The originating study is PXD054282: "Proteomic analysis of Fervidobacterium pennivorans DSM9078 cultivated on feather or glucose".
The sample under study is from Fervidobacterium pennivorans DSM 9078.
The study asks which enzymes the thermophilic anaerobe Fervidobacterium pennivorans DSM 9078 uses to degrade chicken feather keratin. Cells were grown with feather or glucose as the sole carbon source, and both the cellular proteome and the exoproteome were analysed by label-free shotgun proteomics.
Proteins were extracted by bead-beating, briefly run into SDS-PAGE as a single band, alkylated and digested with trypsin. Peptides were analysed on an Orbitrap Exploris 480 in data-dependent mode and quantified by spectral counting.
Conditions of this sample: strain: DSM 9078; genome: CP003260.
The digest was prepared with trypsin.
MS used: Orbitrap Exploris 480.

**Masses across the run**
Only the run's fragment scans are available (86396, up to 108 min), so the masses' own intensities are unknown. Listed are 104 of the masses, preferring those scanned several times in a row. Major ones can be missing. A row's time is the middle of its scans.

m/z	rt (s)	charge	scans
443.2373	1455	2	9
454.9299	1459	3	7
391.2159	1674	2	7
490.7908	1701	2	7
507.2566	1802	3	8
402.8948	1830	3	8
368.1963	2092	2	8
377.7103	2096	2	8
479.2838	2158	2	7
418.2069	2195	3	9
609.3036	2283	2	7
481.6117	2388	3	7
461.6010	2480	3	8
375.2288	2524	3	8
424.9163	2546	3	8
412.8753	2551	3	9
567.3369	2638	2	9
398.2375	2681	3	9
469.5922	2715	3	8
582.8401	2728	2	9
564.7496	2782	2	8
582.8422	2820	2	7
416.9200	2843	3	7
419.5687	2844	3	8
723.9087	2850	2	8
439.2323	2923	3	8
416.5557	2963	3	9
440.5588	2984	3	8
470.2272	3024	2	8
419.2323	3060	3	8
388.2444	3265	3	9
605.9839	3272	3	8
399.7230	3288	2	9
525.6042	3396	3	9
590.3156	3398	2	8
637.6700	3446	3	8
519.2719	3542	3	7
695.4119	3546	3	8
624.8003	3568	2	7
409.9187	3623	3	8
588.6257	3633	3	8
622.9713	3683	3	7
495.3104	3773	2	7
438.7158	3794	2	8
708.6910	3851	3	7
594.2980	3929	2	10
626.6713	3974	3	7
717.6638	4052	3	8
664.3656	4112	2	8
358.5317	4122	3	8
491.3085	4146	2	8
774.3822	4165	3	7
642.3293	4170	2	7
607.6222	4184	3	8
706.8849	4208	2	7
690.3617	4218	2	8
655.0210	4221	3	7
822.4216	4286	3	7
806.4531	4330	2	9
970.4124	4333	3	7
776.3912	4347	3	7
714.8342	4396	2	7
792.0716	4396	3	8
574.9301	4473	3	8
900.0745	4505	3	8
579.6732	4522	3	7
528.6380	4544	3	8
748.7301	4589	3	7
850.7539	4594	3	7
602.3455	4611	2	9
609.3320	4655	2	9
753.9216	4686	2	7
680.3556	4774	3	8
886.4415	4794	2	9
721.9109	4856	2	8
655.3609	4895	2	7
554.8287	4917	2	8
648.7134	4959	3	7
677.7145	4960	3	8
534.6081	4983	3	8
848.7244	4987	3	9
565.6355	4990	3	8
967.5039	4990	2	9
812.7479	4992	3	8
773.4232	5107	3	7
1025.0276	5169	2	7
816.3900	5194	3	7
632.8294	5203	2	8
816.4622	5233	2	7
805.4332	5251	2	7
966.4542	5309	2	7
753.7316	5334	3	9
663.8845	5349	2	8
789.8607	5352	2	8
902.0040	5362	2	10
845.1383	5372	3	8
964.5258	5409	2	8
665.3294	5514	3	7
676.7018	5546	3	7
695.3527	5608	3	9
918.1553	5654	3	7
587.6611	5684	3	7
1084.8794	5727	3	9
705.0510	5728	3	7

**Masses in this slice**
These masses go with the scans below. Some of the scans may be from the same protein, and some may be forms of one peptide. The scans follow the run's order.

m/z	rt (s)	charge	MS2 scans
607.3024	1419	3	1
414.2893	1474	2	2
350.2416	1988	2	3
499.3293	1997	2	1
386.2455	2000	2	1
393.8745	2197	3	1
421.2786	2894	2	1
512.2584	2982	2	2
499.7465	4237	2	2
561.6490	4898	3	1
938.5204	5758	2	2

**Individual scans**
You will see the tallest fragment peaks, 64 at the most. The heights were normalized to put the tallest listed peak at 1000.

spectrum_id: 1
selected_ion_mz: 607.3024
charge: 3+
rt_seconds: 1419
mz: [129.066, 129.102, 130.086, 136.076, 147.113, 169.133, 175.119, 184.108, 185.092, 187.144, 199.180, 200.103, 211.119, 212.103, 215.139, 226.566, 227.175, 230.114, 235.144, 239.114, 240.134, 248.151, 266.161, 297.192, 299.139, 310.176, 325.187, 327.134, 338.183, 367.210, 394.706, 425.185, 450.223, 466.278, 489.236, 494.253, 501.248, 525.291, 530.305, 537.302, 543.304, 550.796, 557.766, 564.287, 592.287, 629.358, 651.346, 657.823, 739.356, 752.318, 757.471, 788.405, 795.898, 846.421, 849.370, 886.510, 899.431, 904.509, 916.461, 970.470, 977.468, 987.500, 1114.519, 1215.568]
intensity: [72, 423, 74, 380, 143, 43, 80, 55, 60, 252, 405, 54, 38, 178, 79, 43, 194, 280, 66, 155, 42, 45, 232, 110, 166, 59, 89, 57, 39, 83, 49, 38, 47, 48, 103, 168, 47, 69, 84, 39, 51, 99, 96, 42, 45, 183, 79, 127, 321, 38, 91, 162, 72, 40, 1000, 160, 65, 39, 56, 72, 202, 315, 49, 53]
Possible sequences:
- GATIYVTHKPC(cam)SVC(cam)AR, probability 0.99
From: Deoxycytidylate deaminase (Ferpe_1138, H9UCJ6)
Peak labels: 849.370 is y7, 136.076 is Imm-Y, 739.356 is y12 2+, 230.114 is b3, 187.144 is internal TI-CO, 266.161 is internal HK, 977.468 is y8, 212.103 is b3-H2O, 239.114 is internal TH, 657.823 is y11 2+, 489.236 is y8 2+, 557.766 is y9 2+, 325.187 is b4-H2O, 367.210 is internal THK, 175.119 is y1, 215.139 is internal TI, 795.898 is y13 2+, 129.066 is b2, 1215.568 is y10, 1114.519 is y9, 466.278 is internal VTHK, 501.248 is internal YVTH, 592.287 is y5, 846.421 is y14 2+, 338.183 is internal VTH, 211.119 is internal TH-CO, 425.185 is y7 2+, 752.318 is y6

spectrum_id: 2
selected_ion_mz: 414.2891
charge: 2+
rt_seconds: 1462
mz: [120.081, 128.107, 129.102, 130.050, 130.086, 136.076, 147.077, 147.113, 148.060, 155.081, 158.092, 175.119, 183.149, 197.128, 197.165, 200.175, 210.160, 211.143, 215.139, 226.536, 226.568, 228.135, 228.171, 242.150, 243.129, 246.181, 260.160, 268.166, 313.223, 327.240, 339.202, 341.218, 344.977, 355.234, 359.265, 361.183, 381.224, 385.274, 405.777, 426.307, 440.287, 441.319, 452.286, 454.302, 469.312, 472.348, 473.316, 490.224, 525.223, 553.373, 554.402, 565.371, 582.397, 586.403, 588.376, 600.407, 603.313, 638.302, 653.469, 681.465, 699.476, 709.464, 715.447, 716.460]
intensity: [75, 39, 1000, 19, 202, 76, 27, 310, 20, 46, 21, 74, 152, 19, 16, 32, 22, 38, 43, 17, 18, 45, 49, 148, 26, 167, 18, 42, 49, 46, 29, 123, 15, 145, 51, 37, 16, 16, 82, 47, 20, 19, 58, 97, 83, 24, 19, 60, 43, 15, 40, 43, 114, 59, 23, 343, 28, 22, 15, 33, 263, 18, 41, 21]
Possible sequences:
- KVGALIVK, probability 0.99
From: Deoxycytidylate deaminase (Ferpe_1138, H9UCJ6)
Peak labels: 129.102 is y1-H2O, 600.407 is y6, 147.113 is y1, 699.476 is y7, 130.086 is y1-NH3, 246.181 is y2, 242.150 is internal GAL, 355.234 is internal GALI, 341.218 is internal VGAL, 582.397 is b6, 469.312 is b5, 405.777 is prec-NH3 2+, 452.286 is b5-NH3, 359.265 is y3, 228.171 is b2, 228.135 is internal VGA, 565.371 is b6-NH3, 268.166 is b3-NH3, 554.402 is a6, 211.143 is b2-NH3, 681.465 is b7, 200.175 is a2, 339.202 is b4-NH3, 472.348 is y4, 210.160 is b2-H2O, 441.319 is a5, 653.469 is a7

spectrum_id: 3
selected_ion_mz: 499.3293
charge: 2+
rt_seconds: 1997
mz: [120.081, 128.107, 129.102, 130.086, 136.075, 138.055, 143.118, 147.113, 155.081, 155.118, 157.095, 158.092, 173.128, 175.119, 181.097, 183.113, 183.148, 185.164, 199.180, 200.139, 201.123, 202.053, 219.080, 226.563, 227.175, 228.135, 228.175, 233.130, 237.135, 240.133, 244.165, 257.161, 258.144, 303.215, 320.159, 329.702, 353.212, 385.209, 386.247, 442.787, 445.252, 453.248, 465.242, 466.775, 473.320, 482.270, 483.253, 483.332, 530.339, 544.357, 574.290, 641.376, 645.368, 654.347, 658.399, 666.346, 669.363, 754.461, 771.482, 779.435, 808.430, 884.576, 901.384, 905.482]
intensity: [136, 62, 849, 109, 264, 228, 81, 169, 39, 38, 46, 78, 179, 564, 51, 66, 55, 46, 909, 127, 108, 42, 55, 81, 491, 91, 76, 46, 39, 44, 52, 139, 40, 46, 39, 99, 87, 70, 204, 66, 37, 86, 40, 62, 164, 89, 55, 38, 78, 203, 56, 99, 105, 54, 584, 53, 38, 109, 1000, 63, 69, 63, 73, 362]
Possible sequences:
- LIINAGIKR, probability 0.99
From: Deoxycytidylate deaminase (Ferpe_1138, H9UCJ6)
Peak labels: 771.482 is y7, 199.180 is a2, 658.399 is y6, 175.119 is y1, 227.175 is b2, 386.247 is y7 2+, 544.357 is y5, 473.320 is y4, 200.139 is internal IN-CO, 754.461 is y7-NH3, 329.702 is y6 2+, 641.376 is y6-NH3, 228.135 is internal IN, 158.092 is y1-NH3, 442.787 is y8 2+, 884.576 is y8, 303.215 is y2

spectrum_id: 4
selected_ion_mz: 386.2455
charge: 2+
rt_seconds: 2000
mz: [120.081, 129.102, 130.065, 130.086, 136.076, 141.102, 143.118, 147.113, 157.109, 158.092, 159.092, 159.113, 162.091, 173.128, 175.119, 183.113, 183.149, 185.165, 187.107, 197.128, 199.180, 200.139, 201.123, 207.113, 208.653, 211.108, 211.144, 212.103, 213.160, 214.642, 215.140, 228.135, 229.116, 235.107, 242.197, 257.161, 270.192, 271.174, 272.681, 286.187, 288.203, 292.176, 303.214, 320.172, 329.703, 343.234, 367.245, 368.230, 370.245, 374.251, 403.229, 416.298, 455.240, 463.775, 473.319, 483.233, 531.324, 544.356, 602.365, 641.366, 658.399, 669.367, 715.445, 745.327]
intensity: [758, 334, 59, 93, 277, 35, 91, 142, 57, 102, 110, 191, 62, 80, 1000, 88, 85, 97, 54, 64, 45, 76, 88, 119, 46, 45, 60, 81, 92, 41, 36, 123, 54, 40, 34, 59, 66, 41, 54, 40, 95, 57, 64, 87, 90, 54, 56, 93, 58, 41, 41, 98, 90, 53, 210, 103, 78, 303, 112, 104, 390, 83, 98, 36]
Against scan 3, this peptide measures about 226.17 Da lighter. Shared peaks include that scan's y1, y2, y4, y5, y6 and y6 2+.
Possible sequences:
- INAGIKR, probability 0.99
From: Deoxycytidylate deaminase (Ferpe_1138, H9UCJ6)
Peak labels: 175.119 is y1, 658.399 is y6, 544.356 is y5, 473.319 is y4, 228.135 is b2, 641.366 is y6-NH3, 158.092 is y1-NH3, 416.298 is y3, 329.703 is y6 2+, 200.139 is a2, 303.214 is y2, 370.245 is internal AGIK, 157.109 is y1-H2O, 272.681 is y5 2+, 211.108 is b2-NH3, 271.174 is a3, 286.187 is y2-NH3

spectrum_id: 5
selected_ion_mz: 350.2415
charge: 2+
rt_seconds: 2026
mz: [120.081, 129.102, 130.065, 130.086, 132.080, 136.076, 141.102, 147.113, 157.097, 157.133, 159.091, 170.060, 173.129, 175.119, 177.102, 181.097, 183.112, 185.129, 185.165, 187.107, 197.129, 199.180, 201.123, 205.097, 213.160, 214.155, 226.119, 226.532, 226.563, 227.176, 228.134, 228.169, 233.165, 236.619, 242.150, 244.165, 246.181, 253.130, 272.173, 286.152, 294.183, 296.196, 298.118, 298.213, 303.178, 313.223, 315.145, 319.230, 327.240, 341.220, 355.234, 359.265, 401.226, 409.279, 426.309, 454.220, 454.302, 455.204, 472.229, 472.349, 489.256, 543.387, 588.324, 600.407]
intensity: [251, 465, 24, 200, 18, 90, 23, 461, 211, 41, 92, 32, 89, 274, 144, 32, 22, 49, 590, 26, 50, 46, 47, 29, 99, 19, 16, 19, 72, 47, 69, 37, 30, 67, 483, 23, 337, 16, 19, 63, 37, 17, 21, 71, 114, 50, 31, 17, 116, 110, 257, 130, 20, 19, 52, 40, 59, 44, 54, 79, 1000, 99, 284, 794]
Relative to scan 2, this peptide measures about 128.10 Da lighter. Recurring here: scan 2's y1, y2, y3, y4 and y6. Shifted by that mass: scan 2's b5 to 341.220 (b4 here), b6 to 454.302 (b5 here).
Possible sequences:
- VGALIVK, probability 0.99
From: Deoxycytidylate deaminase (Ferpe_1138, H9UCJ6)
Peak labels: 600.407 is y6, 242.150 is internal GAL, 129.102 is a2, 147.113 is y1, 246.181 is y2, 355.234 is internal GALI, 157.097 is b2, 130.086 is y1-NH3, 359.265 is y3, 341.220 is b4, 543.387 is y5, 472.349 is y4, 298.213 is internal ALI, 228.134 is b3, 454.302 is b5, 426.309 is a5, 313.223 is a4, 228.169 is y2-H2O

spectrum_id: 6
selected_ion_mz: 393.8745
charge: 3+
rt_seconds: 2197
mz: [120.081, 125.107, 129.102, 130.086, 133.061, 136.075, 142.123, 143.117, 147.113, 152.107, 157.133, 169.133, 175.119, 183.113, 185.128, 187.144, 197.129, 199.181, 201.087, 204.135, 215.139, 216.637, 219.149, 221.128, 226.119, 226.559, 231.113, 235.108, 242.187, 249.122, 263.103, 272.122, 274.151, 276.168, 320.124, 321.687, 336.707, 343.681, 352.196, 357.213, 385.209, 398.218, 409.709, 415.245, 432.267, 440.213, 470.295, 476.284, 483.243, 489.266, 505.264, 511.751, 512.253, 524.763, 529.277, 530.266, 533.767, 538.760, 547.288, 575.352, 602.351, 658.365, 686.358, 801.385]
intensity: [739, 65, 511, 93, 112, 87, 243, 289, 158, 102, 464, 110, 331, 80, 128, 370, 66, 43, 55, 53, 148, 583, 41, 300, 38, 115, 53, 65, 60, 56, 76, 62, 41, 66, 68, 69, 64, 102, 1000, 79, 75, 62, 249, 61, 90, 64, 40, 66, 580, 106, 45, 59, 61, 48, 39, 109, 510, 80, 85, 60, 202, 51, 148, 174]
Possible sequences:
- LTFDGVDTRR, probability 0.99
From: 2-oxoacid:acceptor oxidoreductase, alpha subunit (Ferpe_0301, H9UA99)
Peak labels: 352.196 is y6 2+, 120.081 is Imm-F, 216.637 is y3 2+, 483.243 is y8 2+, 533.767 is y9 2+, 187.144 is a2, 175.119 is y1, 221.128 is internal TF-CO, 409.709 is y7 2+, 801.385 is y7-NH3, 686.358 is y6-NH3, 215.139 is b2, 530.266 is y4-NH3, 343.681 is y6-NH3 2+, 432.267 is y3, 263.103 is internal FD, 320.124 is internal FDG, 197.129 is b2-H2O, 235.108 is internal FD-CO, 272.122 is internal DGV, 415.245 is y3-NH3, 249.122 is internal TF, 231.113 is internal TF-H2O, 524.763 is y9-H2O 2+, 274.151 is y4 2+

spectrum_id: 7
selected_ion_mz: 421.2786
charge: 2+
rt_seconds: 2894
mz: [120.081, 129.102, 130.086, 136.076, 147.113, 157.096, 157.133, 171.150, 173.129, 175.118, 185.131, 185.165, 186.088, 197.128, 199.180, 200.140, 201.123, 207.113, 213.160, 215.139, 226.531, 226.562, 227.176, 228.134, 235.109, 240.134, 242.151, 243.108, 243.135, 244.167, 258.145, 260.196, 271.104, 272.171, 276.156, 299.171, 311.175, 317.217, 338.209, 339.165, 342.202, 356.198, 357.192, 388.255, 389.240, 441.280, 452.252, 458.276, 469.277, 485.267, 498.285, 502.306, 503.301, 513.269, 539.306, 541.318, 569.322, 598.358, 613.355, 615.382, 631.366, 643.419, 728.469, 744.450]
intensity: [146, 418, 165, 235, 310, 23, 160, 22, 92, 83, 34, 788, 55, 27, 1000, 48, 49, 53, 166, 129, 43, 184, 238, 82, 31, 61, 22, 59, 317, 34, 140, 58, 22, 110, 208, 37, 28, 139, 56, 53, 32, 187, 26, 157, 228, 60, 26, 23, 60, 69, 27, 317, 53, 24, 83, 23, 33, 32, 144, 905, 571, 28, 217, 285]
Against scan 3, the neutral mass is about 156.10 Da lighter. The peaks in common include that scan's b2. Moved by the same mass: that scan's y2 to 147.113 (y1 here), y4 to 317.217 (y3 here), y5 to 388.255 (y4 here), y7 to 615.382 (y6 here), y8 to 728.469 (y7 here).
Possible sequences:
- LIINAGIK, probability 0.99
From: Deoxycytidylate deaminase (Ferpe_1138, H9UCJ6)
Peak labels: 199.180 is a2, 615.382 is y6, 129.102 is y1-H2O, 147.113 is y1, 227.176 is b2, 728.469 is y7, 130.086 is y1-NH3, 388.255 is y4, 317.217 is y3, 485.267 is y5-NH3, 243.108 is internal NAG, 260.196 is y2, 299.171 is internal INA, 598.358 is y6-NH3, 242.151 is internal AGI
Likely interfering peptide: VIEILEK, 2+, precursor 422.26. Ions: 213.160 is b2, 276.156 is y2, 342.202 is b3, 389.240 is y3, 631.366 is y5, 744.450 is y6

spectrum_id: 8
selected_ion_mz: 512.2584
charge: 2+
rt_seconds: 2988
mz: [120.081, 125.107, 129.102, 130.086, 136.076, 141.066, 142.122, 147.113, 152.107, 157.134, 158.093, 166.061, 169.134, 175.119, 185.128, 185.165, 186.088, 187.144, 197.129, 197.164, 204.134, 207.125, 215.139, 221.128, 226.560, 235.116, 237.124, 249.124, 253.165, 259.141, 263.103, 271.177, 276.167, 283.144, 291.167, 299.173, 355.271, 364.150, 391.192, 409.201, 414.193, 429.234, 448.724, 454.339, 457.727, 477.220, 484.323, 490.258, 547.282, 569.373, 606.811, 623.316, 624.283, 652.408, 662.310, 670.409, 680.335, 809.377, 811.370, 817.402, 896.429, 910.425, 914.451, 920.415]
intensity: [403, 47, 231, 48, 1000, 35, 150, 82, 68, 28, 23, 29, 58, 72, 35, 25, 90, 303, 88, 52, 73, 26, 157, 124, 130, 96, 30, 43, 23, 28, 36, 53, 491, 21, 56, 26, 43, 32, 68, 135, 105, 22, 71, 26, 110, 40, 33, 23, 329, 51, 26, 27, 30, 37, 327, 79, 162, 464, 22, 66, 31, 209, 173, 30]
Relative to scan 6, the neutral mass is about 156.10 Da lighter. Recurring here: scan 6's b2 and y1. Shifted by that mass: that scan's y3 to 276.167 (y2 here).
Possible sequences:
- LTFDGVDTR, probability 0.99
From: 2-oxoacid:acceptor oxidoreductase, alpha subunit (Ferpe_0301, H9UA99)
Peak labels: 276.167 is y2, 809.377 is y7, 120.081 is Imm-F, 547.282 is y5, 662.310 is y6, 187.144 is a2, 910.425 is y8, 215.139 is b2, 221.128 is internal TF-CO, 197.129 is b2-H2O, 175.119 is y1, 391.192 is y3, 249.124 is internal TF, 263.103 is internal FD, 364.150 is internal TFD, 237.124 is y4-NH3 2+, 259.141 is y2-NH3, 158.093 is y1-NH3, 490.258 is y4

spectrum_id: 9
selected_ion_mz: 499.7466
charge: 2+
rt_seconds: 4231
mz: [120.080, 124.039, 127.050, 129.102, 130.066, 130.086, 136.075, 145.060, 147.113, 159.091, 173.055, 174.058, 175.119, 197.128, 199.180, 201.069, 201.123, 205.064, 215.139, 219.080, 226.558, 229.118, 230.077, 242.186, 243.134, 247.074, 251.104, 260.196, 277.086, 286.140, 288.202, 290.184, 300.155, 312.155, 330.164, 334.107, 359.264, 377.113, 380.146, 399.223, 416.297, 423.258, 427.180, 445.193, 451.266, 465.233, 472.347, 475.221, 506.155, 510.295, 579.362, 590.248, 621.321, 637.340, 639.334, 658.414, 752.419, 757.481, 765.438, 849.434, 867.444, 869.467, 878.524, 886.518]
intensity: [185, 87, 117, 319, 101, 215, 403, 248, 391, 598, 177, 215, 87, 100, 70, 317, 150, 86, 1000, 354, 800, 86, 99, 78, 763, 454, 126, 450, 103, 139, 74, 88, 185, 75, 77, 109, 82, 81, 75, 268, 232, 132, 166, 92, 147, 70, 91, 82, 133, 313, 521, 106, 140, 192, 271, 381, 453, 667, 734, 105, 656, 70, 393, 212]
Possible sequences:
- MDLESYLK, probability 0.99
From: Deoxycytidylate deaminase (Ferpe_1138, H9UCJ6)
Peak labels: 867.444 is y7, 247.074 is b2, 752.419 is y6, 260.196 is y2, 136.075 is Imm-Y, 147.113 is y1, 219.080 is a2, 129.102 is y1-H2O, 510.295 is y4, 639.334 is y5, 130.086 is y1-NH3, 621.321 is y5-H2O, 423.258 is y3, 849.434 is y7-H2O, 445.193 is internal DLES, 242.186 is y2-H2O, 330.164 is internal LES, 380.146 is internal ESY, 312.155 is internal LES-H2O
Likely interfering peptide: DGGM(ox)EIIWYLRK, 3+, precursor 499.59. Ions: 173.055 is b2, 230.077 is b3, 377.113 is b4, 416.297 is y3, 506.155 is b5, 579.362 is y4, 765.438 is y5, 878.524 is y6

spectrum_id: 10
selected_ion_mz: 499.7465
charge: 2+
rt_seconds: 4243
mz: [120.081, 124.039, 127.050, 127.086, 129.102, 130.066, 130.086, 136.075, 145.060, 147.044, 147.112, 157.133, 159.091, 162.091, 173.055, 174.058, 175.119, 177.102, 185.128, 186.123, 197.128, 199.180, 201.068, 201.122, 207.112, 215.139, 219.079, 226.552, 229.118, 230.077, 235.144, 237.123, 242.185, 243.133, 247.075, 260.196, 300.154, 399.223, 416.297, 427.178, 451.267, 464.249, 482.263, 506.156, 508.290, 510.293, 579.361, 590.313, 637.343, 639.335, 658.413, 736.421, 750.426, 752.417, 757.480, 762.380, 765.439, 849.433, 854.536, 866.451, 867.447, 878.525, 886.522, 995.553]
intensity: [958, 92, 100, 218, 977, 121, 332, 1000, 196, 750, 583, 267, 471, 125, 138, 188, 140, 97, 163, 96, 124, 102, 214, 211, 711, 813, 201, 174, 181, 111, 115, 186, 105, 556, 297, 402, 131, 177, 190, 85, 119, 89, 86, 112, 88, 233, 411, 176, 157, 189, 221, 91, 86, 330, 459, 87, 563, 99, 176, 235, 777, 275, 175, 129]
Same precursor as scan 9 and at about the same time. The peaks in common include scan 9's b2, y1, y2, y4, y5, y6 and y7.
Possible sequences:
- MDLESYLK, probability 0.99
From: Deoxycytidylate deaminase (Ferpe_1138, H9UCJ6)
Peak labels: 136.075 is Imm-Y, 129.102 is y1-H2O, 867.447 is y7, 147.112 is y1, 260.196 is y2, 130.086 is y1-NH3, 752.417 is y6, 247.075 is b2, 510.293 is y4, 219.079 is a2, 639.335 is y5, 242.185 is y2-H2O, 849.433 is y7-H2O
Likely interfering peptide: DGGM(ox)EIIWYLRK, 3+, precursor 499.59. Ions: 173.055 is b2, 230.077 is b3, 416.297 is y3, 506.156 is b5, 579.361 is y4, 765.439 is y5, 878.525 is y6

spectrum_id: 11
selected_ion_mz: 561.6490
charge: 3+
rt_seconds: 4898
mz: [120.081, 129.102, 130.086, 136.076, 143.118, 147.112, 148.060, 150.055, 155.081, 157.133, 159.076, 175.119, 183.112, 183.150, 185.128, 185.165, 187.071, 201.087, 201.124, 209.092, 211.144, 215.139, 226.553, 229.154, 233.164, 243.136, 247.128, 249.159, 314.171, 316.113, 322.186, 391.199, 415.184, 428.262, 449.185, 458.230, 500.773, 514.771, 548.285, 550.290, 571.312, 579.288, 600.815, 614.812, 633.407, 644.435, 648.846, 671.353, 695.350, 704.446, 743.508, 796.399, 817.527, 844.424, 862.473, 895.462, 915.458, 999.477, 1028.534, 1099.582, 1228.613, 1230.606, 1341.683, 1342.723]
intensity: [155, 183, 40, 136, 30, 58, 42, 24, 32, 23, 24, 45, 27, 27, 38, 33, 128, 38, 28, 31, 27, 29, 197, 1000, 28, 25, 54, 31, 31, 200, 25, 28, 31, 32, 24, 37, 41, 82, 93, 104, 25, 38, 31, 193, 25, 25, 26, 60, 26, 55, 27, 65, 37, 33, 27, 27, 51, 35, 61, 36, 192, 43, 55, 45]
Possible sequences:
- LARLIAERSTC(cam)VHR at M+1, probability 0.55
From: Deoxycytidylate deaminase (Ferpe_1138, H9UCJ6), if the peptide is right
Peak labels: 614.812 is y10 2+, 1228.613 is y10, 671.353 is y11 2+, 1341.683 is y11, 915.458 is y7, 175.119 is y1, 185.128 is b2, 458.230 is y7 2+, 157.133 is a2

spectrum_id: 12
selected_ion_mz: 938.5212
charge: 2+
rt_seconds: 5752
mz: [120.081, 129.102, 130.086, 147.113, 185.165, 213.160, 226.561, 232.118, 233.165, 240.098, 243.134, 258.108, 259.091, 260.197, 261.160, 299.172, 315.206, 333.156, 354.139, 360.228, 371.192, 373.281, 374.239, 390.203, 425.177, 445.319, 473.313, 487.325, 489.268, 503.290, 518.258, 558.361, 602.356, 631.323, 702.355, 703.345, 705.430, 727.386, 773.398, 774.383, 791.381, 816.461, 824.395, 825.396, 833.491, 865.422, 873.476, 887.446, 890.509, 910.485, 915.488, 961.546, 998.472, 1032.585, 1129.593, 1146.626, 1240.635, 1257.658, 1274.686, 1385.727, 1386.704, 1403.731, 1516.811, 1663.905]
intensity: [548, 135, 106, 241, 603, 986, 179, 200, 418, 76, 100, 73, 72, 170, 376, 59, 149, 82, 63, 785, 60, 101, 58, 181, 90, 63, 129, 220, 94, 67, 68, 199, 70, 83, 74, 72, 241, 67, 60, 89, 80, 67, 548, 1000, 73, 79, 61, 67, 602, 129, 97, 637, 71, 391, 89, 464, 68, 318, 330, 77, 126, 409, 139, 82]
Possible sequences:
- VIFLEQNAAGQFANLIK, probability 0.99
From: 2-oxoacid:acceptor oxidoreductase, alpha subunit (Ferpe_0301, H9UA99)
Peak labels: 213.160 is b2, 360.228 is b3, 961.546 is y9, 185.165 is a2, 890.509 is y8, 120.081 is Imm-F, 1146.626 is y11, 233.165 is internal IF-CO, 1403.731 is y13, 1032.585 is y10, 261.160 is internal IF, 1274.686 is y12, 1257.658 is y12-NH3, 705.430 is y6, 147.113 is y1, 487.325 is y4, 558.361 is y5, 390.203 is internal FLE, 260.197 is y2, 1516.811 is y14, 129.102 is y1-H2O, 473.313 is b4, 1386.704 is y13-NH3, 130.086 is y1-NH3, 373.281 is y3, 243.134 is internal LE, 915.488 is b8, 1129.593 is y11-NH3, 333.156 is internal GQF, 1385.727 is y13-H2O, 240.098 is internal EQ-H2O, 258.108 is internal EQ, 833.491 is y7, 602.356 is b5, 518.258 is internal FLEQ, 503.290 is internal IFLE, 816.461 is y7-NH3, 445.319 is a4, 873.476 is y8-NH3, 371.192 is internal LEQ, 299.172 is internal ANL

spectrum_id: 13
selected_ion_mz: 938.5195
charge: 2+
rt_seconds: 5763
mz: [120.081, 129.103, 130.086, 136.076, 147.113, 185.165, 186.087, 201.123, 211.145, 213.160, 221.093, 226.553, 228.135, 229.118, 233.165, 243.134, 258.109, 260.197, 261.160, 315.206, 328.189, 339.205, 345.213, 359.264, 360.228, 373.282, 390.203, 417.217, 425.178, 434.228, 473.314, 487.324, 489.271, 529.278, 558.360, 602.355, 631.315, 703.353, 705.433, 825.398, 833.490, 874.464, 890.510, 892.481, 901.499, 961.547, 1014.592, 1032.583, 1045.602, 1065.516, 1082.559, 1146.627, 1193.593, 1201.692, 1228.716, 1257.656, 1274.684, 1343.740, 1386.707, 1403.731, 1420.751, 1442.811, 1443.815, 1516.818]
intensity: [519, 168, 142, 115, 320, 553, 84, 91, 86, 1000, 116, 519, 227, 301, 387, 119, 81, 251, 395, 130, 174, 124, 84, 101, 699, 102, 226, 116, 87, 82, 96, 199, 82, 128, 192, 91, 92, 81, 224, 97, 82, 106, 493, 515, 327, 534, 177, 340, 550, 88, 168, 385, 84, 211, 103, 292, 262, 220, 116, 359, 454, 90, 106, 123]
Same precursor as scan 12 and at about the same time. Recurring here: that scan's y7, y8, y9, y10, y11, y12, y13 and y14.
Possible sequences:
- VIFLEQNAAGQFANLIK, probability 0.99
From: 2-oxoacid:acceptor oxidoreductase, alpha subunit (Ferpe_0301, H9UA99)
Peak labels: 213.160 is b2, 360.228 is b3, 185.165 is a2, 961.547 is y9, 120.081 is Imm-F, 890.510 is y8, 261.160 is internal IF, 233.165 is internal IF-CO, 1146.627 is y11, 1403.731 is y13, 1032.583 is y10, 147.113 is y1, 1257.656 is y12-NH3, 1274.684 is y12, 260.197 is y2, 228.135 is internal NL, 390.203 is internal FLE, 705.433 is y6, 487.324 is y4, 558.360 is y5, 129.103 is y1-H2O, 130.086 is y1-NH3, 1516.818 is y14, 243.134 is internal LE, 1386.707 is y13-NH3, 373.282 is y3, 473.314 is b4, 602.355 is b5, 186.087 is internal NA, 833.490 is y7, 258.109 is internal EQ
Likely interfering peptide: YGLTVDTLIGQEDIVIK, 2+, precursor 939.02. Ions: 221.093 is b2, 359.264 is y3, 901.499 is y8, 1228.716 is y11, 1343.740 is y12, 1442.811 is y13

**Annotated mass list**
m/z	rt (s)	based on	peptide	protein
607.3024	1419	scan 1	GATIYVTHKPC(cam)SVC(cam)AR	Deoxycytidylate deaminase (H9UCJ6)
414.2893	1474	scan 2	KVGALIVK	Deoxycytidylate deaminase (H9UCJ6)
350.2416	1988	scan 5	VGALIVK	Deoxycytidylate deaminase (H9UCJ6)
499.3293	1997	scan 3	LIINAGIKR	Deoxycytidylate deaminase (H9UCJ6)
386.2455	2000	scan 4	INAGIKR	Deoxycytidylate deaminase (H9UCJ6)
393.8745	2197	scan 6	LTFDGVDTRR	2-oxoacid:acceptor oxidoreductase, alpha subunit (H9UA99)
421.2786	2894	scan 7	LIINAGIK	Deoxycytidylate deaminase (H9UCJ6)
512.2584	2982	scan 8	LTFDGVDTR	2-oxoacid:acceptor oxidoreductase, alpha subunit (H9UA99)
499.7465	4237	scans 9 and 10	MDLESYLK	Deoxycytidylate deaminase (H9UCJ6)
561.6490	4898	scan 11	LARLIAERSTC(cam)VHR at M+1 (uncertain)	Deoxycytidylate deaminase (H9UCJ6), if the peptide is right
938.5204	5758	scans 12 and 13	VIFLEQNAAGQFANLIK	2-oxoacid:acceptor oxidoreductase, alpha subunit (H9UA99)

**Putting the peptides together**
- Scans 1, 2, 3, 4, 5, 7, 9 and 10: 7 peptides of Deoxycytidylate deaminase (Ferpe_1138, H9UCJ6). These scans cover residues 1-8, 43-50 and 112-136 of its 168 residues. Scan 11 may belong here too.
- Scans 6, 8, 12 and 13: 3 peptides of 2-oxoacid:acceptor oxidoreductase, alpha subunit (Ferpe_0301, H9UA99). These scans cover residues 510-536 of its 560 residues.